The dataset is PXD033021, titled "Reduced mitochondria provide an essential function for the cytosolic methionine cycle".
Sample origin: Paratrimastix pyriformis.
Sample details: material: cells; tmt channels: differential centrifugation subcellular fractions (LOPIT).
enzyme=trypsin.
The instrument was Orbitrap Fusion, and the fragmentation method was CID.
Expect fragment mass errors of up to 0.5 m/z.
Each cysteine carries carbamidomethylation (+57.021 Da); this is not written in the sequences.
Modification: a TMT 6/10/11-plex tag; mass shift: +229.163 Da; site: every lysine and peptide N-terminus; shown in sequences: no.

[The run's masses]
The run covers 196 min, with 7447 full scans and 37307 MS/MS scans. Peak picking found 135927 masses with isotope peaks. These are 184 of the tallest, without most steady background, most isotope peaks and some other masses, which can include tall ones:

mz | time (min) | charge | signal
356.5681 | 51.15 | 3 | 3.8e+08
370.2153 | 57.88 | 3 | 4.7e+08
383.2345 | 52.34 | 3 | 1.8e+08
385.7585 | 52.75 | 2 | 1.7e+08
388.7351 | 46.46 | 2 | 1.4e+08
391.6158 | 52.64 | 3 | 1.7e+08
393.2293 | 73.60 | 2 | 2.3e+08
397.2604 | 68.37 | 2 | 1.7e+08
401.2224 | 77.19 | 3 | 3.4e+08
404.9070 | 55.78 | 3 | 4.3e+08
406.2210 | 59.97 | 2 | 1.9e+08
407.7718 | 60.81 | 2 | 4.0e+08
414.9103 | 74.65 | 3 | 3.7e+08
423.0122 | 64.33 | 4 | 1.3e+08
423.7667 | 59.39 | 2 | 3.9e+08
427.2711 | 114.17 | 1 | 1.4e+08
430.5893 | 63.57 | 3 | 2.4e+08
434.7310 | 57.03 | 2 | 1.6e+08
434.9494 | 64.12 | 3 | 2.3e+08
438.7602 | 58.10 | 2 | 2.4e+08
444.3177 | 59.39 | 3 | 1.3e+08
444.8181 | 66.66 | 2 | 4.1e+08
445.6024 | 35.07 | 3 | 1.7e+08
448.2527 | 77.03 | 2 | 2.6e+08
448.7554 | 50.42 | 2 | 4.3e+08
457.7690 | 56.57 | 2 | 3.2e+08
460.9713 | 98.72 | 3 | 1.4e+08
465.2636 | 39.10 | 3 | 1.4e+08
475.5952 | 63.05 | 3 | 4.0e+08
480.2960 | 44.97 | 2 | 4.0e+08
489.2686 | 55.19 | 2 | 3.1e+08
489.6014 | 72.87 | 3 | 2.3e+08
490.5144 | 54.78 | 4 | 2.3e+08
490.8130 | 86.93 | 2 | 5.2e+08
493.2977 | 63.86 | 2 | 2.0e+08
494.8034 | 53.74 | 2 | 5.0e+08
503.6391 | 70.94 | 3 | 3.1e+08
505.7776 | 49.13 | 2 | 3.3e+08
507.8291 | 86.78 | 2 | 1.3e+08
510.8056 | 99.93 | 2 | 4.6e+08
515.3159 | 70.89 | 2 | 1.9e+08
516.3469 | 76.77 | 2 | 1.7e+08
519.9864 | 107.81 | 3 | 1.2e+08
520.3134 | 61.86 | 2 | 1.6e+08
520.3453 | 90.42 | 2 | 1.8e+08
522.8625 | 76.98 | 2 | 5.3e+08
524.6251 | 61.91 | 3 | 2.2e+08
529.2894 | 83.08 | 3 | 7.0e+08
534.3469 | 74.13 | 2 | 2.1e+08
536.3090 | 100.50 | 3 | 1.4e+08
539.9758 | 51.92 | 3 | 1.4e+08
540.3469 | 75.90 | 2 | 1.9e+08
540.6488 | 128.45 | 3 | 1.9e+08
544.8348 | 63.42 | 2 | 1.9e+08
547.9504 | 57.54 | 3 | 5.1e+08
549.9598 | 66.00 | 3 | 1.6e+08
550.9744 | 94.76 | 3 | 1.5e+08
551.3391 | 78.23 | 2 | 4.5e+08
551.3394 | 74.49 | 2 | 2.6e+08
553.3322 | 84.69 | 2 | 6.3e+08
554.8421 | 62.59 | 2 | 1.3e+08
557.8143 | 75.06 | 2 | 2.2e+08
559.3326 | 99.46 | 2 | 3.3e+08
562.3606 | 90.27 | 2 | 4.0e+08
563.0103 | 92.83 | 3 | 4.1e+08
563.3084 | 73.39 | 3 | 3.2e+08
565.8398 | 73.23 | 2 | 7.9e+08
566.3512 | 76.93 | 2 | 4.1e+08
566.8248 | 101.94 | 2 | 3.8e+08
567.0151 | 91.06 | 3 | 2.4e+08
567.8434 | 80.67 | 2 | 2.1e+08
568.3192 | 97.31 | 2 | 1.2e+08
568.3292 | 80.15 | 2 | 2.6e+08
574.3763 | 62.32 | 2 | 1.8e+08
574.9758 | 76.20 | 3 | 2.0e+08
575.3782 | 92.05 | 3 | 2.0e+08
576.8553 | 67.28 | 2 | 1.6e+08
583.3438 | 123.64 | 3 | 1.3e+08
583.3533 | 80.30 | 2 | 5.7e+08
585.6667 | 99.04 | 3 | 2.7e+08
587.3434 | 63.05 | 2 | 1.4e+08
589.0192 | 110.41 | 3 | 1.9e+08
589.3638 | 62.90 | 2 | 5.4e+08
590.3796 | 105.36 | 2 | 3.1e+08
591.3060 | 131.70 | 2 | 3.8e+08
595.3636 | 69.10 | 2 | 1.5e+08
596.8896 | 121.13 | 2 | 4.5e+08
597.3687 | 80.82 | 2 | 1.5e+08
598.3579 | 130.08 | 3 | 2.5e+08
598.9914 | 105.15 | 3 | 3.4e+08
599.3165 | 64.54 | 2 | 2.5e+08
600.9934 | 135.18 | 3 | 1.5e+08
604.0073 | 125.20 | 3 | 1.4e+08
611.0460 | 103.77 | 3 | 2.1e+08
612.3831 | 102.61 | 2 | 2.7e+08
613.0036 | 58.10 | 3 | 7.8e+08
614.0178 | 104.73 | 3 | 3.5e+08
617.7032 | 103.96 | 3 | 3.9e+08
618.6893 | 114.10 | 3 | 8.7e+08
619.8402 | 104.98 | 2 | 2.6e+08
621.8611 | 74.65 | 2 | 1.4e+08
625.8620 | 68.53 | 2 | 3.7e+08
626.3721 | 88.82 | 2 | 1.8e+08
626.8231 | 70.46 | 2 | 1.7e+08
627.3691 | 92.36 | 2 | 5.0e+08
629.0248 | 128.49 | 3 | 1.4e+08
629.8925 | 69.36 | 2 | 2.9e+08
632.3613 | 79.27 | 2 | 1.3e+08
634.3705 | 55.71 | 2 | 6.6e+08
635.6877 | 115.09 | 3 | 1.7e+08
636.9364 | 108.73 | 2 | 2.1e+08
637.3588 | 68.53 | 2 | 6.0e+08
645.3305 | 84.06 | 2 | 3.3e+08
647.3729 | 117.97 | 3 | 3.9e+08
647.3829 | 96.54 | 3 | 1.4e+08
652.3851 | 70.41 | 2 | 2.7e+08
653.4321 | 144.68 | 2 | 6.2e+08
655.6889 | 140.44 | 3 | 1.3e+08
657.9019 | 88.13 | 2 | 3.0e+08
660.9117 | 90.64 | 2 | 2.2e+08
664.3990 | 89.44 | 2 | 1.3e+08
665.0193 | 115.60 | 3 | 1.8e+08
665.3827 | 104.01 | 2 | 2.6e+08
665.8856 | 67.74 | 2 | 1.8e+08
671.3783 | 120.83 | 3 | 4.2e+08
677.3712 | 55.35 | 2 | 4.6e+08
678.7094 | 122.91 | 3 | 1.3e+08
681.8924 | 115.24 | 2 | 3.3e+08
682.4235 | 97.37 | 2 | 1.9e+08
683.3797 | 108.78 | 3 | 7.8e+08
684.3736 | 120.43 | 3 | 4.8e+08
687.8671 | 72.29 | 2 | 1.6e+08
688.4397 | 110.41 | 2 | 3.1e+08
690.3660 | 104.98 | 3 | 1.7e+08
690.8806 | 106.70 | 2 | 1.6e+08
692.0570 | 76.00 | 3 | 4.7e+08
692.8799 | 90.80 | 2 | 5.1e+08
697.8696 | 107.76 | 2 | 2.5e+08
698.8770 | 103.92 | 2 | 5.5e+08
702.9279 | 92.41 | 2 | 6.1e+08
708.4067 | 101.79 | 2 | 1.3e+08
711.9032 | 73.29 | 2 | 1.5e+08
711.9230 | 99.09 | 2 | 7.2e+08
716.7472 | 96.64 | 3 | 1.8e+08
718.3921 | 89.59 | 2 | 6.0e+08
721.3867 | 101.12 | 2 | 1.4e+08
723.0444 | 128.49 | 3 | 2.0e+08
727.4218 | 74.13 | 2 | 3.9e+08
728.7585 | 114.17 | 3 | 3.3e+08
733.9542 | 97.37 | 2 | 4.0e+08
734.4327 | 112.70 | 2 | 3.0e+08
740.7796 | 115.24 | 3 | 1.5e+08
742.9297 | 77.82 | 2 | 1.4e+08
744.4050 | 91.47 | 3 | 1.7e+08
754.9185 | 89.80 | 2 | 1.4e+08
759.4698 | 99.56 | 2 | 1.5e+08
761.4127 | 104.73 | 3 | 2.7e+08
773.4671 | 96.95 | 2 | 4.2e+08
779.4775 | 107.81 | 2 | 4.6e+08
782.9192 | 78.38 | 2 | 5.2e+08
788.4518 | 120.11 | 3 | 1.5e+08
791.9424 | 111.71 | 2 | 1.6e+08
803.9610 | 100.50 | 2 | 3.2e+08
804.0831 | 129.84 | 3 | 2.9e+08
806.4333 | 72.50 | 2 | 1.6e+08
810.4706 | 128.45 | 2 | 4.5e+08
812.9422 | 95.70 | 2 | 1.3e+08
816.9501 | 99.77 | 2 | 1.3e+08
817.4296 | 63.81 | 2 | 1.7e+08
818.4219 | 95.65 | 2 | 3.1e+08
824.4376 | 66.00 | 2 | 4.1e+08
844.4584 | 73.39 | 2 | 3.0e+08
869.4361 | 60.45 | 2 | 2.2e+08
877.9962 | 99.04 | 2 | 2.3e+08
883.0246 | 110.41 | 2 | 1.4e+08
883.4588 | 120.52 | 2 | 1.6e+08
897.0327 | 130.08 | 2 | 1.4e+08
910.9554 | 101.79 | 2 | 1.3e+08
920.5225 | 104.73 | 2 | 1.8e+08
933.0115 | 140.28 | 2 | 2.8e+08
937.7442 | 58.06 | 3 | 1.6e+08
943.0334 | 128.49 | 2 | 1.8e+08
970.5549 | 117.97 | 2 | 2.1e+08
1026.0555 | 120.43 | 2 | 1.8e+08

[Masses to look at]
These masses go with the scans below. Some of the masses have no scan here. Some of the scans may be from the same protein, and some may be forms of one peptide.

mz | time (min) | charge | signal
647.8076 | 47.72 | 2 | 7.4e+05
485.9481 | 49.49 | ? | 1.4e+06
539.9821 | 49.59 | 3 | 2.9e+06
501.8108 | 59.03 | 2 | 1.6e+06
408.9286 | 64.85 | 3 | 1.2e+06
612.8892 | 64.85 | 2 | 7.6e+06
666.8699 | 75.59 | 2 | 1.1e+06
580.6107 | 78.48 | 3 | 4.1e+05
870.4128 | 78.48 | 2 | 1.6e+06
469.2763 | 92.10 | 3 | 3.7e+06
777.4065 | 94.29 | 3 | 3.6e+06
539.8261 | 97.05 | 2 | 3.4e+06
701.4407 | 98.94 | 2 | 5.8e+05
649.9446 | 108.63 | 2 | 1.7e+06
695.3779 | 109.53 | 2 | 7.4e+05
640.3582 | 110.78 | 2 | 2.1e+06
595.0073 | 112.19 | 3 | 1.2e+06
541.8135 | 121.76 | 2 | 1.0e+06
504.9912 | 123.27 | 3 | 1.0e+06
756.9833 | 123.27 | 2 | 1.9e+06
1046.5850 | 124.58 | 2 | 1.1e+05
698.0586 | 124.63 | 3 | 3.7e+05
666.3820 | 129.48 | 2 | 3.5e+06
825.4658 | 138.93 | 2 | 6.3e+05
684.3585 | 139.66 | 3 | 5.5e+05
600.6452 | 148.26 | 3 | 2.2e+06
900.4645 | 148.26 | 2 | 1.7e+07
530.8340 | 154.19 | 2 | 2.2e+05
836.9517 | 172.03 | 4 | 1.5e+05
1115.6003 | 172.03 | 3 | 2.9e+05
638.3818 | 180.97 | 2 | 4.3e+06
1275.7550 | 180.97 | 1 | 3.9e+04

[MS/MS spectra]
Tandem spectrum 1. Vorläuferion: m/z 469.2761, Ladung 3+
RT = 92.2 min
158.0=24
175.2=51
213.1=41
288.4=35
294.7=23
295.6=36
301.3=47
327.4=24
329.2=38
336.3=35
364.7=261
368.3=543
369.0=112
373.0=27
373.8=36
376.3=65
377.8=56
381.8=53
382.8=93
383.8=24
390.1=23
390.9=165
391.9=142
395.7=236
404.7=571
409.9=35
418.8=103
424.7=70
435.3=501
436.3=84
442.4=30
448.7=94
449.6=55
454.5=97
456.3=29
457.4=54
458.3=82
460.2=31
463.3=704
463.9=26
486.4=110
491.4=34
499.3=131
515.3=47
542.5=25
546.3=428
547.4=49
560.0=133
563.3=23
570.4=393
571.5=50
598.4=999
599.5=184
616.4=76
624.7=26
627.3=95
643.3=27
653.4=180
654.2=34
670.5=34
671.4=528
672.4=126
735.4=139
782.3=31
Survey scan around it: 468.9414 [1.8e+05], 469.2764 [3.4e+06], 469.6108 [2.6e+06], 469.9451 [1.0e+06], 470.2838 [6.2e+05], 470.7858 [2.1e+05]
Possible peptides: {"VLGATHYFLR": "99%"}
From: Ribosomal protein L1 (PAPYR_10299, A0ABQ8UA40)
Fragment assignments: 175.2 = y(1)+, 435.3 = y(3)+, 598.4 = y(4)+, 735.4 = y(5)+, 368.3 = y(5)++, 418.8 = y(6)++, 454.5 = y(7)++, 329.2 = b(1)+, 442.4 = b(2)+, 499.3 = b(3)+, 570.4 = b(4)+, 671.4 = b(5)+, 336.3 = b(5)++, 404.7 = b(6)++, 486.4 = b(7)++, 560.0 = b(8)++, 616.4 = b(9)++, 395.7 = b(6)-H2O++, 301.3 = a(1)+, 463.3 = precursor-H2O+++, 436.3 = y(3)+ M+1, 571.5 = b(4)+ M+1, 599.5 = y(4)+ M+1, 672.4 = b(5)+ M+1

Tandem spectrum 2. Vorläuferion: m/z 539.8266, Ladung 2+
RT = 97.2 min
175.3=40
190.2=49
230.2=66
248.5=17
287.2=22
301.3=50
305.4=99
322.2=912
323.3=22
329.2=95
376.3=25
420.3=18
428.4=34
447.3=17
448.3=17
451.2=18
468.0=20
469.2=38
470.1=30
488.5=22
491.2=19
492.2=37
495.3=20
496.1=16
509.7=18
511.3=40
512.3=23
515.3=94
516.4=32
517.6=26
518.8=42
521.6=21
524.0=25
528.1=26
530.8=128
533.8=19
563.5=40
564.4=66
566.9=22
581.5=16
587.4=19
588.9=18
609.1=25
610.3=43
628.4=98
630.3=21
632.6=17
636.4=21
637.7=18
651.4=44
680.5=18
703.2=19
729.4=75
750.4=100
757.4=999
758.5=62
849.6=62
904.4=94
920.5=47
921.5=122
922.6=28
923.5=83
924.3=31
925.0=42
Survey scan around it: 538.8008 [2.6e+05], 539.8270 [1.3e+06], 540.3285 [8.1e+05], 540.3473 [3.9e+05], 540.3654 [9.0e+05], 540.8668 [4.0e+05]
Possible peptides: {"VVSLEFR": "99%"}
From: Hercynylcysteine sulfoxide lyase (PAPYR_1008, A0ABQ8UU57)
Fragment assignments: 175.3 = y(1)+, 322.2 = y(2)+, 564.4 = y(4)+, 651.4 = y(5)+, 750.4 = y(6)+, 329.2 = b(1)+, 428.4 = b(2)+, 515.3 = b(3)+, 628.4 = b(4)+, 757.4 = b(5)+, 904.4 = b(6)+, 610.3 = b(4)-H2O+, 301.3 = a(1)+, 729.4 = a(5)+, 530.8 = precursor-H2O++, 516.4 = b(3)+ M+1, 758.5 = b(5)+ M+1

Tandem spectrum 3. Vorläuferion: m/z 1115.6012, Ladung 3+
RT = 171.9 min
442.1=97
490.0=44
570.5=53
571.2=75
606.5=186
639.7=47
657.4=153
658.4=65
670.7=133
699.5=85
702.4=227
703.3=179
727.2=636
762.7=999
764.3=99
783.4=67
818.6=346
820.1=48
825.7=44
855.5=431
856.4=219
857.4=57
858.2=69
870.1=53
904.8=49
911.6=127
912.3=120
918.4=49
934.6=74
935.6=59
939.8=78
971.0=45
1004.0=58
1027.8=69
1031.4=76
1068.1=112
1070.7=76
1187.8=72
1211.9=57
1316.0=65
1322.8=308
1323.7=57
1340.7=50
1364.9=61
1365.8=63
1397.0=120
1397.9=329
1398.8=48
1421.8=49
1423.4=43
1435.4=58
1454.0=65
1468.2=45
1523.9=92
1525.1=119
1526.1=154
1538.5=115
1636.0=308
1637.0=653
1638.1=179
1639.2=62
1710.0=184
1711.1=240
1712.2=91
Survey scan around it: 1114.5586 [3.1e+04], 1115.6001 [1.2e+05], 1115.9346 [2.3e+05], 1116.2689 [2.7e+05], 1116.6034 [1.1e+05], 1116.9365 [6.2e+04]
Possible peptides: {"VLGSAPSADLAQLAWPAAPIEQNLPDAFPR": "90%"}
From: DNA double-strand break repair Rad50 ATPase (PAPYR_7338, A0ABQ8UHA0)
Fragment assignments: 702.4 = y(6)+, 1397.0 = y(12)+, 1636.0 = y(15)+, 818.6 = y(15)++, 442.1 = b(2)+, 657.4 = b(5)+, 1027.8 = b(9)+, 1211.9 = b(11)+, 606.5 = b(11)++, 670.7 = b(12)++, 727.2 = b(13)++, 1523.9 = b(14)+, 762.7 = b(14)++, 1710.0 = b(15)+, 855.5 = b(15)++, 939.8 = b(17)++, 911.6 = y(16)++ or y(8)-H2O+, 912.3 = b(8)+ or y(8)-NH3+, 658.4 = b(5)+ M+1, 1711.1 = b(15)+ M+1

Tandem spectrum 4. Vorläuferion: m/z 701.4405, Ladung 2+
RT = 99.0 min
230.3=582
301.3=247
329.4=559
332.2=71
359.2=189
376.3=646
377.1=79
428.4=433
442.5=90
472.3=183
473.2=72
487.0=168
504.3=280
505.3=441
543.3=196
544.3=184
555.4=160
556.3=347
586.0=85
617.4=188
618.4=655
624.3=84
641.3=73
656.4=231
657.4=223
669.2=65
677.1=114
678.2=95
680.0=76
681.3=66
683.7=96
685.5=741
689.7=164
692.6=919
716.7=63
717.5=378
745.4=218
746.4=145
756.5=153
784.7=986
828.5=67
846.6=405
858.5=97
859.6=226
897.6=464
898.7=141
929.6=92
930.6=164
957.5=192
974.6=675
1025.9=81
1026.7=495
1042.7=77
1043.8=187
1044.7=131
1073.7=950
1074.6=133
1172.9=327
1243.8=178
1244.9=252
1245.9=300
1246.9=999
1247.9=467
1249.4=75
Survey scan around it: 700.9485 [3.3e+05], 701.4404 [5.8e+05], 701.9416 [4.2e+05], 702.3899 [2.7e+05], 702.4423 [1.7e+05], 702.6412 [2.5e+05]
Possible peptides: {"VVQEVLEK": "99%"}
From: AAA ATPase midasin (PAPYR_4090, A0ABQ8UKG5)
Fragment assignments: 376.3 = y(1)+, 505.3 = y(2)+, 618.4 = y(3)+, 717.5 = y(4)+, 846.6 = y(5)+, 974.6 = y(6)+, 1073.7 = y(7)+, 329.4 = b(1)+, 428.4 = b(2)+, 556.3 = b(3)+, 685.5 = b(4)+, 897.6 = b(6)+, 1026.7 = b(7)+, 828.5 = y(5)-H2O+, 301.3 = a(1)+, 359.2 = y(4)++ or y(1)-NH3+, 692.6 = precursor-H2O++, 377.1 = y(1)+ M+1, 898.7 = b(6)+ M+1, 1074.6 = y(7)+ M+1

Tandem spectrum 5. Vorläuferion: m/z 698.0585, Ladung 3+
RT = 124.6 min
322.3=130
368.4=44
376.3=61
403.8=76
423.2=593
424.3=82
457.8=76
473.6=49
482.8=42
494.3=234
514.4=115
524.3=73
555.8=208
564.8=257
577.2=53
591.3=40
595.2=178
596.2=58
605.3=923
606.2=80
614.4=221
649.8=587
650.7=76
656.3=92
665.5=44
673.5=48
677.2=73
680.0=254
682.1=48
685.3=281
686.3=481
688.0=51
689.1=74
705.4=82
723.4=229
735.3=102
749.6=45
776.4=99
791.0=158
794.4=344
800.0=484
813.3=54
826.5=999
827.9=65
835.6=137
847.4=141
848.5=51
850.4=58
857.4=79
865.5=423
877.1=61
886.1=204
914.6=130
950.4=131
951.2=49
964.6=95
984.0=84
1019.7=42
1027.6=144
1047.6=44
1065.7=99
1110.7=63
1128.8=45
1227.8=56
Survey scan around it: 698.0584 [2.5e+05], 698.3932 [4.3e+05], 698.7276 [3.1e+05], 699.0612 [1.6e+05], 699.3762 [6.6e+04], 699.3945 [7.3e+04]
Possible peptides: {"VTALN(+0.98)GAGLTVAAQTATFR": "90%"}
From: DNA double-strand break repair Rad50 ATPase (PAPYR_7338, A0ABQ8UHA0)
Fragment assignments: 322.3 = y(2)+, 423.2 = y(3)+, 494.3 = y(4)+, 723.4 = y(6)+, 794.4 = y(7)+, 865.5 = y(8)+, 964.6 = y(9)+, 482.8 = y(9)++, 1065.7 = y(10)+, 857.4 = b(7)+, 914.6 = b(8)+, 1027.6 = b(9)+, 514.4 = b(9)++, 1128.8 = b(10)+, 564.8 = b(10)++, 1227.8 = b(11)+, 649.8 = b(12)++, 685.3 = b(13)++, 749.6 = b(14)++, 800.0 = b(15)++, 835.6 = b(16)++, 886.1 = b(17)++, 705.4 = y(6)-H2O+, 776.4 = y(7)-H2O+, 847.4 = y(8)-H2O+, 1047.6 = y(10)-H2O+, 524.3 = y(10)-H2O++, 673.5 = y(14)-H2O++, 1110.7 = b(10)-H2O+, 555.8 = b(10)-H2O++, 605.3 = b(11)-H2O++, 791.0 = b(15)-H2O++, 826.5 = b(16)-H2O++, 877.1 = b(17)-H2O++, 614.4 = b(4)+ or b(11)++, 424.3 = y(3)+ M+1

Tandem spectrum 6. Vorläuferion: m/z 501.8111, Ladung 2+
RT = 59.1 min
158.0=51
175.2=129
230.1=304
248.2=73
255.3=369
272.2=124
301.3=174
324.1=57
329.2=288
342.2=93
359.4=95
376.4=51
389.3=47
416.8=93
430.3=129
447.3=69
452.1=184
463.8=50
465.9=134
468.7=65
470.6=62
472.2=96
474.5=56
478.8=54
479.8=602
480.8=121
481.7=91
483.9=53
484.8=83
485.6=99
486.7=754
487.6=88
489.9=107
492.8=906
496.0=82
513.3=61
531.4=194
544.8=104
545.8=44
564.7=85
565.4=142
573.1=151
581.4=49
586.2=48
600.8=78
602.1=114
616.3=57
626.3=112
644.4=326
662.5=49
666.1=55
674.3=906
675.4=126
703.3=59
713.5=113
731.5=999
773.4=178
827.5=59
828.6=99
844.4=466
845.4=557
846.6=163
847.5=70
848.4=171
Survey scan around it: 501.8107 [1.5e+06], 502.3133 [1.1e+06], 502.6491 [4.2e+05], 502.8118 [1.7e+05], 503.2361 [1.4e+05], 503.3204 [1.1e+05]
Possible peptides: {"VTTLSPR": "99%"}
From: DNA double-strand break repair Rad50 ATPase (PAPYR_7338, A0ABQ8UHA0)
Fragment assignments: 175.2 = y(1)+, 272.2 = y(2)+, 472.2 = y(4)+, 674.3 = y(6)+, 329.2 = b(1)+, 430.3 = b(2)+, 531.4 = b(3)+, 644.4 = b(4)+, 731.5 = b(5)+, 828.6 = b(6)+, 158.0 = y(1)-NH3+, 342.2 = y(3)-NH3+, 513.3 = b(3)-H2O+, 626.3 = b(4)-H2O+, 713.5 = b(5)-H2O+, 301.3 = a(1)+, 492.8 = precursor-H2O++, 675.4 = y(6)+ M+1

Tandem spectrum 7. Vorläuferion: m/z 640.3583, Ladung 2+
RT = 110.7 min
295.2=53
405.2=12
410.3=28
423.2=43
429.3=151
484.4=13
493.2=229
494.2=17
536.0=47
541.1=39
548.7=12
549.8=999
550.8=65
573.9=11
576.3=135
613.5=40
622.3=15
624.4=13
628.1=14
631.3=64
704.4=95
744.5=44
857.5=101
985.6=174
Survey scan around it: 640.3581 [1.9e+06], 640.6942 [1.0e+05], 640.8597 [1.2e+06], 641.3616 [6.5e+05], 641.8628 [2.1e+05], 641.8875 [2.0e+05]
Possible peptides: {"GSTTPALQIY": "90%"}
From: Ribosomal protein L1 (PAPYR_10299, A0ABQ8UA40)
Fragment assignments: 295.2 = y(2)+, 423.2 = y(3)+, 704.4 = y(6)+, 576.3 = b(4)+, 744.5 = b(6)+, 857.5 = b(7)+, 985.6 = b(8)+, 405.2 = y(3)-H2O+, 631.3 = precursor-H2O++

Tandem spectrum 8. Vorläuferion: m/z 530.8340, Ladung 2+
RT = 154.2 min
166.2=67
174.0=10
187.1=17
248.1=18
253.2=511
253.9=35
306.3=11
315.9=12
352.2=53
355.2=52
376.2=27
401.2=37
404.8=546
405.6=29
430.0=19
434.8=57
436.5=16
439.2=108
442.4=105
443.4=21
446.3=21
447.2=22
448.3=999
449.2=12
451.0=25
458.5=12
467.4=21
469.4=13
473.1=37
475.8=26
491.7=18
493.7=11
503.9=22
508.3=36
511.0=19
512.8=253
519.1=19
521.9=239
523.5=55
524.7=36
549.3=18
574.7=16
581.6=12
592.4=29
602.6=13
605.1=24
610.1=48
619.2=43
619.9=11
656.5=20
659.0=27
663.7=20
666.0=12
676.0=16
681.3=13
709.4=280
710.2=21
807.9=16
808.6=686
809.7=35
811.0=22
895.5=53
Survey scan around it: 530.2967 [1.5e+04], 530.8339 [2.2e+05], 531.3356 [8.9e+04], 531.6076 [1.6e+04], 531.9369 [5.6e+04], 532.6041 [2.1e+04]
Possible peptides: {"LVPAVVSF": "99%"}
From: AAA ATPase midasin (PAPYR_4090, A0ABQ8UKG5)
Fragment assignments: 166.2 = y(1)+, 253.2 = y(2)+, 352.2 = y(3)+, 442.4 = b(2)+, 709.4 = b(5)+, 808.6 = b(6)+, 895.5 = b(7)+, 592.4 = b(4)-H2O+, 521.9 = precursor-H2O++, 443.4 = b(2)+ M+1, 710.2 = b(5)+ M+1, 809.7 = b(6)+ M+1

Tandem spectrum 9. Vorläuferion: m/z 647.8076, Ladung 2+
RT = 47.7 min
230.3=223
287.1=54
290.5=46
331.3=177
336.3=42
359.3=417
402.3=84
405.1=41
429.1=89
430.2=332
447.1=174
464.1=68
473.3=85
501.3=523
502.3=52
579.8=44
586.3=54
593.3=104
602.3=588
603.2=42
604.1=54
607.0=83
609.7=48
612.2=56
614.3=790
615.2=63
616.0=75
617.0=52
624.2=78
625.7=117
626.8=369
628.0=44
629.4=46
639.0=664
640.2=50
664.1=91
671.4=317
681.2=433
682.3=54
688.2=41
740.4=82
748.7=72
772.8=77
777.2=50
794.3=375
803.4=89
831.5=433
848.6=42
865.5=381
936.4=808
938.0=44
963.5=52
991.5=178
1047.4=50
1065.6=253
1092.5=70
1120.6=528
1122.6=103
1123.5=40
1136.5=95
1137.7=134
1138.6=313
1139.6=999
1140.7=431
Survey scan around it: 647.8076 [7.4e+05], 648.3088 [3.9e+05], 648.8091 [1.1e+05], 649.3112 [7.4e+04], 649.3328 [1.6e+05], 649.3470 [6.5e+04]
Possible peptides: {"EAALGCCER": "99%"}
From: AAA ATPase midasin (PAPYR_4090, A0ABQ8UKG5)
Fragment assignments: 464.1 = y(3)+, 624.2 = y(4)+, 681.2 = y(5)+, 794.3 = y(6)+, 865.5 = y(7)+, 936.4 = y(8)+, 359.3 = b(1)+, 430.2 = b(2)+, 501.3 = b(3)+, 614.3 = b(4)+, 671.4 = b(5)+, 831.5 = b(6)+, 991.5 = b(7)+, 1120.6 = b(8)+, 287.1 = y(2)-NH3+, 447.1 = y(3)-NH3+, 777.2 = y(6)-NH3+, 331.3 = a(1)+, 402.3 = a(2)+, 473.3 = a(3)+, 963.5 = a(7)+, 1092.5 = a(8)+, 639.0 = precursor-H2O++, 502.3 = b(3)+ M+1, 615.2 = b(4)+ M+1, 682.3 = y(5)+ M+1

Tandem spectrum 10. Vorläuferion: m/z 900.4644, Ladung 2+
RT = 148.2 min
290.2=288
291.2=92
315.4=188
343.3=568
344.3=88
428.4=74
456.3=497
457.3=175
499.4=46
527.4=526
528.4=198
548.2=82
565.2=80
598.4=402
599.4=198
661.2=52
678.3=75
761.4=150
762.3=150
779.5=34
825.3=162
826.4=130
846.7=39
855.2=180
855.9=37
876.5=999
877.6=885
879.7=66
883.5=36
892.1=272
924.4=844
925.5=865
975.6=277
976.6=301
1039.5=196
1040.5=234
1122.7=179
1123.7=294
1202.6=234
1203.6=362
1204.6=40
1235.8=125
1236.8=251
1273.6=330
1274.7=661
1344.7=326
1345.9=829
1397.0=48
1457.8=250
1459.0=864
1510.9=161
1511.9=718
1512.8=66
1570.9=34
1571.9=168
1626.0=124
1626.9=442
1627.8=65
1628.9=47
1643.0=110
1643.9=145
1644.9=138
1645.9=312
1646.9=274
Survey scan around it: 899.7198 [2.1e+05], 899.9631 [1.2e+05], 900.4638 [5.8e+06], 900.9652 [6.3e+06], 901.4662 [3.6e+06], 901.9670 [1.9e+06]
Possible peptides: {"LLAAYDVFLCDDR": "99%"}
From: Ribosomal protein L1 (PAPYR_10299, A0ABQ8UA40)
Fragment assignments: 290.2 = y(2)+, 565.2 = y(4)+, 678.3 = y(5)+, 825.3 = y(6)+, 924.4 = y(7)+, 1039.5 = y(8)+, 1202.6 = y(9)+, 1273.6 = y(10)+, 1344.7 = y(11)+, 1457.8 = y(12)+, 343.3 = b(1)+, 456.3 = b(2)+, 527.4 = b(3)+, 598.4 = b(4)+, 761.4 = b(5)+, 876.5 = b(6)+, 975.6 = b(7)+, 1122.7 = b(8)+, 1235.8 = b(9)+, 1510.9 = b(11)+, 548.2 = y(4)-NH3+, 661.2 = y(5)-NH3+, 315.4 = a(1)+, 428.4 = a(2)+, 499.4 = a(3)+, 457.3 = b(2)+ M+1, 528.4 = b(3)+ M+1, 599.4 = b(4)+ M+1

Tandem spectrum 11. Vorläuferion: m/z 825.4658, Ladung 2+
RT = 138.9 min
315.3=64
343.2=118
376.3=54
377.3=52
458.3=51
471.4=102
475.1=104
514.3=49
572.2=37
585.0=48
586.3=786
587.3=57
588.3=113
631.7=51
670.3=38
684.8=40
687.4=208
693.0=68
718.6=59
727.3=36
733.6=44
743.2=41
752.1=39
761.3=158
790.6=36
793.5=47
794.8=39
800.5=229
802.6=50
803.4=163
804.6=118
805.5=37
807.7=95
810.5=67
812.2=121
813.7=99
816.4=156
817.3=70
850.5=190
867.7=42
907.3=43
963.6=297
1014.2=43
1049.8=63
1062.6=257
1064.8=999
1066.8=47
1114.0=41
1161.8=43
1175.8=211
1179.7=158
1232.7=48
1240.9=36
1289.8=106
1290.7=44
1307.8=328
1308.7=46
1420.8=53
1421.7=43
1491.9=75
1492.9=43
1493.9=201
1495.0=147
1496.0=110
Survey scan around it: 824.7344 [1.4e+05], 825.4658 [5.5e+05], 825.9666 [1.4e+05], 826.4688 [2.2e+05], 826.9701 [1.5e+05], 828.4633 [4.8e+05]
Possible peptides: {"LQDTIYVLGGWR": "99%"}
From: Uncharacterized protein (PAPYR_4986, A0ABQ8UMG0)
Fragment assignments: 475.1 = y(4)+, 588.3 = y(5)+, 850.5 = y(7)+, 1064.8 = y(9)+, 1179.7 = y(10)+, 1307.8 = y(11)+, 471.4 = b(2)+, 586.3 = b(3)+, 800.5 = b(5)+, 1062.6 = b(7)+, 1175.8 = b(8)+, 1232.7 = b(9)+, 1289.8 = b(10)+, 458.3 = y(4)-NH3+, 1161.8 = y(10)-H2O+, 315.3 = a(1)+, 343.2 = y(2)-H2O+ or b(1)+, 687.4 = b(4)+ or y(6)+, 963.6 = y(8)+ or b(6)+, 816.4 = precursor-H2O++, 587.3 = b(3)+ M+1, 1308.7 = y(11)+ M+1

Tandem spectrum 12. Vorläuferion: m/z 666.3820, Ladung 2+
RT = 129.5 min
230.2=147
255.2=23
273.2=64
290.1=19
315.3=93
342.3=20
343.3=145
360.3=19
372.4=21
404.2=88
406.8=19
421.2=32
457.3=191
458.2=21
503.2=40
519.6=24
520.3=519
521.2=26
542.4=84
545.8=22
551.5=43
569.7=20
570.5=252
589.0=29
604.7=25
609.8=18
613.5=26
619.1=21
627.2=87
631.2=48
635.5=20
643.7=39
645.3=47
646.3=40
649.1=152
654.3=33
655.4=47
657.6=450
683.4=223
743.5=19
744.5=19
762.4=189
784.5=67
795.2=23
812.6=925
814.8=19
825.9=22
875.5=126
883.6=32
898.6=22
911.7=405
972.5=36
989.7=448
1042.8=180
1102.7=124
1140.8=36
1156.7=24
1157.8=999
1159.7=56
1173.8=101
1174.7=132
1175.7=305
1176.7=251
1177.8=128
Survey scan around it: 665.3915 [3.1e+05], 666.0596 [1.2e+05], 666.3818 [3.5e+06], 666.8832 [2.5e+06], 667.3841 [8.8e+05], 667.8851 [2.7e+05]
Possible peptides: {"LNLLEVMDR": "99%"}
From: Hercynylcysteine sulfoxide lyase (PAPYR_1008, A0ABQ8UU57)
Fragment assignments: 290.1 = y(2)+, 421.2 = y(3)+, 520.3 = y(4)+, 762.4 = y(6)+, 875.5 = y(7)+, 989.7 = y(8)+, 343.3 = b(1)+, 457.3 = b(2)+, 570.5 = b(3)+, 683.4 = b(4)+, 812.6 = b(5)+, 911.7 = b(6)+, 1042.8 = b(7)+, 1157.8 = b(8)+, 273.2 = y(2)-NH3+, 404.2 = y(3)-NH3+, 972.5 = y(8)-NH3+, 1140.8 = b(8)-NH3+, 315.3 = a(1)+, 542.4 = a(3)+, 784.5 = a(5)+, 657.6 = precursor-H2O++, 458.2 = b(2)+ M+1, 521.2 = y(4)+ M+1

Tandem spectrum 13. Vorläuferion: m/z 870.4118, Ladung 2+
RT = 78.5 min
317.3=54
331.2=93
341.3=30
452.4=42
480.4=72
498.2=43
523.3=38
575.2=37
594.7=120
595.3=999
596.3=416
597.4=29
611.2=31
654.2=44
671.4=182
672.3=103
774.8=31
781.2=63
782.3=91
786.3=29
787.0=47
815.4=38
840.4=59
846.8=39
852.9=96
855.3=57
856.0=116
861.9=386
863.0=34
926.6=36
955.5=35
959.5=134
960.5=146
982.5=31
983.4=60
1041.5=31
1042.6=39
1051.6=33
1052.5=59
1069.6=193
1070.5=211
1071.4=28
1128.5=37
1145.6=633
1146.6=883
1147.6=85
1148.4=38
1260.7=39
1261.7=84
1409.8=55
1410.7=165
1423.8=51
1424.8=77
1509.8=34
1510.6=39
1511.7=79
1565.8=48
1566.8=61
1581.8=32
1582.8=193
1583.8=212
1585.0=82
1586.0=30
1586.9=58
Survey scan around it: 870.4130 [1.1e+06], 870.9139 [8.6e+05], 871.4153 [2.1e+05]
Possible peptides: {"SYDWSGGSPGGEVGR": "99%"}
From: DNA double-strand break repair Rad50 ATPase (PAPYR_7338, A0ABQ8UHA0)
Fragment assignments: 331.2 = y(3)+, 671.4 = y(7)+, 815.4 = y(9)+, 959.5 = y(11)+, 1145.6 = y(12)+, 1260.7 = y(13)+, 1423.8 = y(14)+, 317.3 = b(1)+, 595.3 = b(3)+, 982.5 = b(7)+, 1069.6 = b(8)+, 1409.8 = b(12)+, 1565.8 = b(14)+, 1128.5 = y(12)-NH3+, 1051.6 = b(8)-H2O+, 1052.5 = b(8)-NH3+, 452.4 = a(2)+, 840.4 = a(5)+, 1041.5 = a(8)+, 861.9 = precursor-H2O++, 596.3 = b(3)+ M+1, 672.3 = y(7)+ M+1

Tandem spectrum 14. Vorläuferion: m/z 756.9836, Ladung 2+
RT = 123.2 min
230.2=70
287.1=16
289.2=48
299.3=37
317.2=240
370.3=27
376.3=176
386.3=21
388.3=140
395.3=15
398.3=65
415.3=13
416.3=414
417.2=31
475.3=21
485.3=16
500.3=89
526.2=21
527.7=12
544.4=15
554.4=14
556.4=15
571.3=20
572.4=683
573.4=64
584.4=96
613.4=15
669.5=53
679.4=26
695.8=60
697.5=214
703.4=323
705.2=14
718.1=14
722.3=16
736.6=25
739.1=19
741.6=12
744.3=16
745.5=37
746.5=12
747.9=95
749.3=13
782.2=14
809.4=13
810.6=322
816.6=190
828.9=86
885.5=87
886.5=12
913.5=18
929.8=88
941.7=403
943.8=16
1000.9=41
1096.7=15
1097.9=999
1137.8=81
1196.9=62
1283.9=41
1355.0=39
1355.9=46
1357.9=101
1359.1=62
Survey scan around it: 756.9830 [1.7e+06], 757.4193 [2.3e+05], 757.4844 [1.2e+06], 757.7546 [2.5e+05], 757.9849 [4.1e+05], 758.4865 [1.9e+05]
Possible peptides: {"SVPALLMPVK": "99%"}
From: Hercynylcysteine sulfoxide lyase (PAPYR_1008, A0ABQ8UU57)
Fragment assignments: 376.3 = y(1)+, 475.3 = y(2)+, 572.4 = y(3)+, 703.4 = y(4)+, 816.6 = y(5)+, 929.8 = y(6)+, 1000.9 = y(7)+, 1097.9 = y(8)+, 1196.9 = y(9)+, 317.2 = b(1)+, 416.3 = b(2)+, 584.4 = b(4)+, 697.5 = b(5)+, 810.6 = b(6)+, 941.7 = b(7)+, 1137.8 = b(9)+, 398.3 = b(2)-H2O+, 679.4 = b(5)-H2O+, 289.2 = a(1)+, 388.3 = a(2)+, 669.5 = a(5)+, 747.9 = precursor-H2O++, 417.2 = b(2)+ M+1, 573.4 = y(3)+ M+1

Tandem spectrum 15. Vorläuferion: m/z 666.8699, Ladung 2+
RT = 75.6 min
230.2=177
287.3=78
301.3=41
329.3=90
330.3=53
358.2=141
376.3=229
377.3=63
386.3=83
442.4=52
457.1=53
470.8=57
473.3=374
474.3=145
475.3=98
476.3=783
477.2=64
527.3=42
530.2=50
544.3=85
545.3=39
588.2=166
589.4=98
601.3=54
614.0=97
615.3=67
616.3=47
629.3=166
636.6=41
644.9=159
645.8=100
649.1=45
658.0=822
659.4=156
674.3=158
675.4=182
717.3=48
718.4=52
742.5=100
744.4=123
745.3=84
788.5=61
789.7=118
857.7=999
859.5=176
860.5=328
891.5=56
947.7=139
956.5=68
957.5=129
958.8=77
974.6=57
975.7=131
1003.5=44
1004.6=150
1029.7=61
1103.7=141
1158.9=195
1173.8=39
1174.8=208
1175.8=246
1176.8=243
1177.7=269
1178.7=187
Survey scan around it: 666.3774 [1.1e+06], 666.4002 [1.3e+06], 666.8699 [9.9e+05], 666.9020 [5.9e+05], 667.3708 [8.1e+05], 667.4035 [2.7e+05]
Possible peptides: {"GVSGVLDTAER": "99%"}
From: Uncharacterized protein (PAPYR_4986, A0ABQ8UMG0)
Fragment assignments: 476.3 = y(4)+, 860.5 = y(8)+, 947.7 = y(9)+, 386.3 = b(2)+, 473.3 = b(3)+, 530.2 = b(4)+, 629.3 = b(5)+, 742.5 = b(6)+, 857.7 = b(7)+, 958.8 = b(8)+, 1158.9 = b(10)+, 358.2 = a(2)+ or y(3)-NH3+, 658.0 = precursor-H2O++, 474.3 = b(3)+ M+1, 477.2 = y(4)+ M+1

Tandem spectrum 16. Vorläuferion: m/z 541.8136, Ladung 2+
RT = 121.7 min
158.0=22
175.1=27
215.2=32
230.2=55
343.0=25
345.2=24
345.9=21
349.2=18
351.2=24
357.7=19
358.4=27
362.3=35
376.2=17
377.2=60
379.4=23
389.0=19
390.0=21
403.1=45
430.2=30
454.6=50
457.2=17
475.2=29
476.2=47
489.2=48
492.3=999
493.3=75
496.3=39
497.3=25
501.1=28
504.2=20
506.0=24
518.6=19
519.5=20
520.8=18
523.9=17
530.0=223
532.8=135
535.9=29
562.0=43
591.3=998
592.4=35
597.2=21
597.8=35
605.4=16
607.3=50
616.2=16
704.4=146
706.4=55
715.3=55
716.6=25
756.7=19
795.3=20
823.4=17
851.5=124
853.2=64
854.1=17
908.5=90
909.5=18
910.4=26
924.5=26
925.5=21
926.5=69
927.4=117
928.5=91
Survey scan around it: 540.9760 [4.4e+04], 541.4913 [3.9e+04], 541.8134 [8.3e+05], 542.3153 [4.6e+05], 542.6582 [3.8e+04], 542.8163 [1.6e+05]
Possible peptides: {"FVDLFGR": "99%"}
From: AAA ATPase midasin (PAPYR_4090, A0ABQ8UKG5)
Fragment assignments: 175.1 = y(1)+, 492.3 = y(4)+, 607.3 = y(5)+, 706.4 = y(6)+, 377.2 = b(1)+, 591.3 = b(3)+, 704.4 = b(4)+, 851.5 = b(5)+, 908.5 = b(6)+, 158.0 = y(1)-NH3+, 475.2 = y(4)-NH3+, 349.2 = a(1)+, 532.8 = precursor-H2O++, 493.3 = y(4)+ M+1, 592.4 = b(3)+ M+1, 909.5 = b(6)+ M+1

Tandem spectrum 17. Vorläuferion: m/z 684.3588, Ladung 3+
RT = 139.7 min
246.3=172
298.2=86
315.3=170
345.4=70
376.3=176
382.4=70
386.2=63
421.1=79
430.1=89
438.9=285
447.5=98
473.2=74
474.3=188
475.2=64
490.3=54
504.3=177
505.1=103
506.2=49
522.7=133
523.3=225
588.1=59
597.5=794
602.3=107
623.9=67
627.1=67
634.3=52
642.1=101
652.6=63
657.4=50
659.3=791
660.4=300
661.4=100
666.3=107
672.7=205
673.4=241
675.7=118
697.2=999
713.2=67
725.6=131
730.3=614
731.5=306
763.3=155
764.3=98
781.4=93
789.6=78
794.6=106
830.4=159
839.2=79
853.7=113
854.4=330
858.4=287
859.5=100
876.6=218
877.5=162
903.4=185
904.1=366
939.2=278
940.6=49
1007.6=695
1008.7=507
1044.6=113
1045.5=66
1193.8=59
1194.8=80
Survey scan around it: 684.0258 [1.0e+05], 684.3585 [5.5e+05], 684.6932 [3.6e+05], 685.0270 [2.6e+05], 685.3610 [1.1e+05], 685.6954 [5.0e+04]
Possible peptides: {"YIQELMWQAGQEVAR": "99%"}
From: Hercynylcysteine sulfoxide lyase (PAPYR_1008, A0ABQ8UU57)
Fragment assignments: 246.3 = y(2)+, 345.4 = y(3)+, 474.3 = y(4)+, 602.3 = y(5)+, 659.3 = y(6)+, 730.3 = y(7)+, 858.4 = y(8)+, 1044.6 = y(9)+, 522.7 = y(9)++, 830.4 = y(14)++, 763.3 = b(4)+, 876.6 = b(5)+, 438.9 = b(5)++, 1007.6 = b(6)+, 504.3 = b(6)++, 1193.8 = b(7)+, 597.5 = b(7)++, 697.2 = b(9)++, 725.6 = b(10)++, 789.6 = b(11)++, 854.4 = b(12)++, 903.4 = b(13)++, 939.2 = b(14)++, 652.6 = b(8)-H2O++, 475.2 = y(4)+ M+1, 660.4 = y(6)+ M+1, 731.5 = y(7)+ M+1, 764.3 = b(4)+ M+1, 859.5 = y(8)+ M+1, 1008.7 = b(6)+ M+1, 1045.5 = y(9)+ M+1

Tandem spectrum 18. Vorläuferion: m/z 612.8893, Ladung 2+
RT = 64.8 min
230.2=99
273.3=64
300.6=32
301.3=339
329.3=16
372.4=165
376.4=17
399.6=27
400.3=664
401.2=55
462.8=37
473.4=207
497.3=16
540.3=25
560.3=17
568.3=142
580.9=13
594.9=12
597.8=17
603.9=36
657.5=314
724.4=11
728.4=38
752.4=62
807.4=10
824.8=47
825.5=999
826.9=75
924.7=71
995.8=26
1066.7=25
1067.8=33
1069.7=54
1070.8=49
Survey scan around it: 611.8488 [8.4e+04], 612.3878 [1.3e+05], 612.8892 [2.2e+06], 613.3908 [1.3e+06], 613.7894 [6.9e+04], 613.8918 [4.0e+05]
Possible peptides: {"AVPAPSPK": "99%"}
From: Ribosomal protein L1 (PAPYR_10299, A0ABQ8UA40)
Fragment assignments: 376.4 = y(1)+, 473.4 = y(2)+, 657.5 = y(4)+, 728.4 = y(5)+, 825.5 = y(6)+, 924.7 = y(7)+, 462.8 = y(7)++, 301.3 = b(1)+, 400.3 = b(2)+, 497.3 = b(3)+, 568.3 = b(4)+, 752.4 = b(6)+, 273.3 = a(1)+, 372.4 = a(2)+, 603.9 = precursor-H2O++, 401.2 = b(2)+ M+1

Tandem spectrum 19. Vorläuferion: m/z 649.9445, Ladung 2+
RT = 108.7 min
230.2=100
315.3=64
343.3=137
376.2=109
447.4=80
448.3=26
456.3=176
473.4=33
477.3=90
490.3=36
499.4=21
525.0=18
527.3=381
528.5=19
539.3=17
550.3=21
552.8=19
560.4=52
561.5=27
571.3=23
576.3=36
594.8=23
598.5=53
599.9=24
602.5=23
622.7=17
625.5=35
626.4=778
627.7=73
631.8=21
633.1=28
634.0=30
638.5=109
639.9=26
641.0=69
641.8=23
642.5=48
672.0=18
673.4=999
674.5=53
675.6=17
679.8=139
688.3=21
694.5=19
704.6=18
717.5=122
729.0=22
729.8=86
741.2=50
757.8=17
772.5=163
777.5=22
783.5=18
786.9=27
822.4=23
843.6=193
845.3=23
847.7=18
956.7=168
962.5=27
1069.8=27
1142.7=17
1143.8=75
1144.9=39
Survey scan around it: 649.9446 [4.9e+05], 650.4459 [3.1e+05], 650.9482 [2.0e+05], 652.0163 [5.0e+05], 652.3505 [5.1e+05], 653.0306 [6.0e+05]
Possible peptides: {"LLAVPVTK": "99%"}
From: AAA ATPase midasin (PAPYR_4090, A0ABQ8UKG5)
Fragment assignments: 376.2 = y(1)+, 477.3 = y(2)+, 576.3 = y(3)+, 673.4 = y(4)+, 772.5 = y(5)+, 843.6 = y(6)+, 956.7 = y(7)+, 343.3 = b(1)+, 456.3 = b(2)+, 527.3 = b(3)+, 626.4 = b(4)+, 822.4 = b(6)+, 315.3 = a(1)+, 499.4 = a(3)+, 598.5 = a(4)+, 641.0 = precursor-H2O++, 528.5 = b(3)+ M+1, 674.5 = y(4)+ M+1

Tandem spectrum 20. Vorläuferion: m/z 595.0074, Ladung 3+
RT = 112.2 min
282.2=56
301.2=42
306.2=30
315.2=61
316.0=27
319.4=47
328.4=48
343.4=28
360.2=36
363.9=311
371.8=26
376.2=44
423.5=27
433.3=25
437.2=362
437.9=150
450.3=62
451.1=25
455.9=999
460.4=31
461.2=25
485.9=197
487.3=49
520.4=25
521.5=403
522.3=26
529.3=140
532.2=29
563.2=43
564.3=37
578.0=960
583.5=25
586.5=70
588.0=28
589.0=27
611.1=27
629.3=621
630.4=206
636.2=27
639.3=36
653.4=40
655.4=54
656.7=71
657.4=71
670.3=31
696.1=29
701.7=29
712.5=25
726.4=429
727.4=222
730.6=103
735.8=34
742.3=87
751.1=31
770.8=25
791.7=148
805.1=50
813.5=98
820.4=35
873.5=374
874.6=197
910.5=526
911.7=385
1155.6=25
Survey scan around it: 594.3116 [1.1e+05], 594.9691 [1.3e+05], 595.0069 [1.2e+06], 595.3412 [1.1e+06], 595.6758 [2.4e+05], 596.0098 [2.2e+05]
Possible peptides: {"LPSQAFPALPATGQR": "99%"}
From: DNA double-strand break repair Rad50 ATPase (PAPYR_7338, A0ABQ8UHA0)
Fragment assignments: 360.2 = y(3)+, 532.2 = y(5)+, 629.3 = y(6)+, 742.3 = y(7)+, 371.8 = y(7)++, 813.5 = y(8)+, 910.5 = y(9)+, 455.9 = y(9)++, 529.3 = y(10)++, 343.4 = b(1)+, 655.4 = b(4)+, 726.4 = b(5)+, 363.9 = b(5)++, 873.5 = b(6)+, 437.2 = b(6)++, 485.9 = b(7)++, 521.5 = b(8)++, 578.0 = b(9)++, 805.1 = b(14)++, 630.4 = y(6)+ M+1, 727.4 = b(5)+ M+1, 874.6 = b(6)+ M+1, 911.7 = y(9)+ M+1

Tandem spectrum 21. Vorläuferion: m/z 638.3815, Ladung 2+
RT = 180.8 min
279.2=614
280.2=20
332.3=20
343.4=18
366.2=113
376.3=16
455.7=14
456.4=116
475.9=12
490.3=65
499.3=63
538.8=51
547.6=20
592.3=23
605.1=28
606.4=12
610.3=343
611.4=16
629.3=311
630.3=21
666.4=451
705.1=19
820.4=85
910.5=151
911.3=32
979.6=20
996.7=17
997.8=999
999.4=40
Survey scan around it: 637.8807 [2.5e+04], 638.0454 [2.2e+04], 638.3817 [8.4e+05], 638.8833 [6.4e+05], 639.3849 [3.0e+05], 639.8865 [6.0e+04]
Possible peptides: {"IIPLPFSPY": "99%"}
From: Ribosomal protein L1 (PAPYR_10299, A0ABQ8UA40)
Fragment assignments: 279.2 = y(2)+, 366.2 = y(3)+, 610.3 = y(5)+, 820.4 = y(7)+, 456.4 = b(2)+, 666.4 = b(4)+, 910.5 = b(6)+, 997.8 = b(7)+, 592.3 = y(5)-H2O+, 629.3 = precursor-H2O++, 611.4 = y(5)+ M+1, 911.3 = b(6)+ M+1

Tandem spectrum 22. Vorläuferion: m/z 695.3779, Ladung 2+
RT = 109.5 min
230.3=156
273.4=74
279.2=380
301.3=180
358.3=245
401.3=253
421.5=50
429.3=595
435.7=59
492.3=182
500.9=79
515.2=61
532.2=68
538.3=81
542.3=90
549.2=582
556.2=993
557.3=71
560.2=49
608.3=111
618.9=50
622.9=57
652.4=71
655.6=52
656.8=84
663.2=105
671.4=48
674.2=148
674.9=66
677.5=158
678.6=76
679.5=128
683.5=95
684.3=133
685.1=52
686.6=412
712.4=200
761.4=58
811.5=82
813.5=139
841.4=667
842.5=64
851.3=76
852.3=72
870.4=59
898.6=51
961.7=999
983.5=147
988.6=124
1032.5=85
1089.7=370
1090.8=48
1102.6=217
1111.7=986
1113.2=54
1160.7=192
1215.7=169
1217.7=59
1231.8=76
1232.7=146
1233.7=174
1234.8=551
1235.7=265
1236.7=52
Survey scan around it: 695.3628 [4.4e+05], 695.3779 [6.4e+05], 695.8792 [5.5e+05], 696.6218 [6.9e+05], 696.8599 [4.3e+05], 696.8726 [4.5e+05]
Possible peptides: {"AGAPWEFNLR": "99%"}
From: AAA ATPase midasin (PAPYR_4090, A0ABQ8UKG5)
Fragment assignments: 549.2 = y(4)+, 961.7 = y(7)+, 1032.5 = y(8)+, 1089.7 = y(9)+, 301.3 = b(1)+, 358.3 = b(2)+, 429.3 = b(3)+, 712.4 = b(5)+, 841.4 = b(6)+, 988.6 = b(7)+, 1102.6 = b(8)+, 1215.7 = b(9)+, 273.4 = a(1)+, 401.3 = a(3)+, 813.5 = a(6)+, 686.6 = precursor-H2O++, 842.5 = b(6)+ M+1, 1090.8 = y(9)+ M+1

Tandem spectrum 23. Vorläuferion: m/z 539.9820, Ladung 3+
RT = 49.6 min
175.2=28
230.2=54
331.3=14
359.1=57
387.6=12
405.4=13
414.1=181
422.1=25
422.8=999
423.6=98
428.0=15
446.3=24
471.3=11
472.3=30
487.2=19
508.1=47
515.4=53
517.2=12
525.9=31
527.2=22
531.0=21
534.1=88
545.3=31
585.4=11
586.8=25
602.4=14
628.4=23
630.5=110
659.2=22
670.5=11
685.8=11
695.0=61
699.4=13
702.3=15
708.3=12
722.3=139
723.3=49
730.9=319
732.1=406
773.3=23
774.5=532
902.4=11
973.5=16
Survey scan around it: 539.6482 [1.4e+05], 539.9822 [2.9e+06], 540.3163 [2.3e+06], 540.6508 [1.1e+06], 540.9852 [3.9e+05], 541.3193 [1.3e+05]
Possible peptides: {"ESVGGDQAIKR": "99%"}
From: Hercynylcysteine sulfoxide lyase (PAPYR_1008, A0ABQ8UU57)
Fragment assignments: 175.2 = y(1)+, 422.8 = y(5)++, 586.8 = y(9)++, 630.5 = y(10)++, 446.3 = b(2)+, 545.3 = b(3)+, 602.4 = b(4)+, 774.5 = b(6)+, 902.4 = b(7)+, 973.5 = b(8)+, 722.3 = b(10)++, 515.4 = y(2)-NH3+, 628.4 = y(3)-NH3+, 414.1 = y(5)-H2O++ or y(5)-NH3++, 534.1 = precursor-H2O+++

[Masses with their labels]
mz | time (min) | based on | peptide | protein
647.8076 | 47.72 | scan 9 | EAALGCCER | AAA ATPase midasin (A0ABQ8UKG5)
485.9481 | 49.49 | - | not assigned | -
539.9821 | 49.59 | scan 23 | ESVGGDQAIKR | Hercynylcysteine sulfoxide lyase (A0ABQ8UU57)
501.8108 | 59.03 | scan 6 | VTTLSPR | DNA double-strand break repair Rad50 ATPase (A0ABQ8UHA0)
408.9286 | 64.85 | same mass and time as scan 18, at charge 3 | AVPAPSPK | Ribosomal protein L1 (A0ABQ8UA40)
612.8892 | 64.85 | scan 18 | AVPAPSPK | Ribosomal protein L1 (A0ABQ8UA40)
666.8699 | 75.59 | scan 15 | GVSGVLDTAER | Uncharacterized protein (A0ABQ8UMG0)
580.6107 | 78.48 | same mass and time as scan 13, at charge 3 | SYDWSGGSPGGEVGR | DNA double-strand break repair Rad50 ATPase (A0ABQ8UHA0)
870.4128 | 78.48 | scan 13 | SYDWSGGSPGGEVGR | DNA double-strand break repair Rad50 ATPase (A0ABQ8UHA0)
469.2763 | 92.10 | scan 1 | VLGATHYFLR | Ribosomal protein L1 (A0ABQ8UA40)
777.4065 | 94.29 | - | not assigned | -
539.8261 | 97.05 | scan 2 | VVSLEFR | Hercynylcysteine sulfoxide lyase (A0ABQ8UU57)
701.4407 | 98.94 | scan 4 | VVQEVLEK | AAA ATPase midasin (A0ABQ8UKG5)
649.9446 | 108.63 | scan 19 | LLAVPVTK | AAA ATPase midasin (A0ABQ8UKG5)
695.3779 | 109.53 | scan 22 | AGAPWEFNLR | AAA ATPase midasin (A0ABQ8UKG5)
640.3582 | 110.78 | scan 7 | GSTTPALQIY | Ribosomal protein L1 (A0ABQ8UA40)
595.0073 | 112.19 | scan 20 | LPSQAFPALPATGQR | DNA double-strand break repair Rad50 ATPase (A0ABQ8UHA0)
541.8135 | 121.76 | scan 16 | FVDLFGR | AAA ATPase midasin (A0ABQ8UKG5)
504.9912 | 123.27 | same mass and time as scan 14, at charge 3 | SVPALLMPVK | Hercynylcysteine sulfoxide lyase (A0ABQ8UU57)
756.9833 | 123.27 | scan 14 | SVPALLMPVK | Hercynylcysteine sulfoxide lyase (A0ABQ8UU57)
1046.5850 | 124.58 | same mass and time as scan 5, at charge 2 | VTALN(+0.98)GAGLTVAAQTATFR | DNA double-strand break repair Rad50 ATPase (A0ABQ8UHA0)
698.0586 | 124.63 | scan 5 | VTALN(+0.98)GAGLTVAAQTATFR | DNA double-strand break repair Rad50 ATPase (A0ABQ8UHA0)
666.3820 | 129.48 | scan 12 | LNLLEVMDR | Hercynylcysteine sulfoxide lyase (A0ABQ8UU57)
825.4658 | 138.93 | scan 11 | LQDTIYVLGGWR | Uncharacterized protein (A0ABQ8UMG0)
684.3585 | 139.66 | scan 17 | YIQELMWQAGQEVAR | Hercynylcysteine sulfoxide lyase (A0ABQ8UU57)
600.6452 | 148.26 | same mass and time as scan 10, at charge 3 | LLAAYDVFLCDDR | Ribosomal protein L1 (A0ABQ8UA40)
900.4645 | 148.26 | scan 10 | LLAAYDVFLCDDR | Ribosomal protein L1 (A0ABQ8UA40)
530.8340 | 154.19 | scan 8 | LVPAVVSF | AAA ATPase midasin (A0ABQ8UKG5)
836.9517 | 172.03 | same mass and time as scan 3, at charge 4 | VLGSAPSADLAQLAWPAAPIEQNLPDAFPR | DNA double-strand break repair Rad50 ATPase (A0ABQ8UHA0)
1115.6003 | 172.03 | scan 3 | VLGSAPSADLAQLAWPAAPIEQNLPDAFPR | DNA double-strand break repair Rad50 ATPase (A0ABQ8UHA0)
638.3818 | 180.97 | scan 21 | IIPLPFSPY | Ribosomal protein L1 (A0ABQ8UA40)
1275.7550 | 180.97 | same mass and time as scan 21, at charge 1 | IIPLPFSPY | Ribosomal protein L1 (A0ABQ8UA40)

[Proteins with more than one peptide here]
- Scans 1, 7, 10, 18 and 21: 5 peptides of Ribosomal protein L1 (PAPYR_10299, A0ABQ8UA40). These scans cover residues 50-58, 109-121, 184-193, 254-263 and 440-447 of its 531 residues.
- Scans 2, 12, 14, 17 and 23: 5 peptides of Hercynylcysteine sulfoxide lyase (PAPYR_1008, A0ABQ8UU57). These scans cover residues 62-70, 175-184, 253-259 and 316-341 of its 431 residues.
- Scans 3, 5, 6, 13 and 20: 5 peptides of DNA double-strand break repair Rad50 ATPase (PAPYR_7338, A0ABQ8UHA0). These scans cover residues 475-500, 947-991 and 1389-1403 of its 2088 residues.
- Scans 4, 8, 9, 16, 19 and 22: 6 peptides of AAA ATPase midasin (PAPYR_4090, A0ABQ8UKG5). These scans cover residues 708-714, 968-975, 1356-1363, 2134-2143, 2448-2456 and 3427-3434 of its 7249 residues.
- Scans 11 and 15: 2 peptides of Uncharacterized protein (PAPYR_4986, A0ABQ8UMG0). These scans cover residues 741-752 and 802-812 of its 930 residues.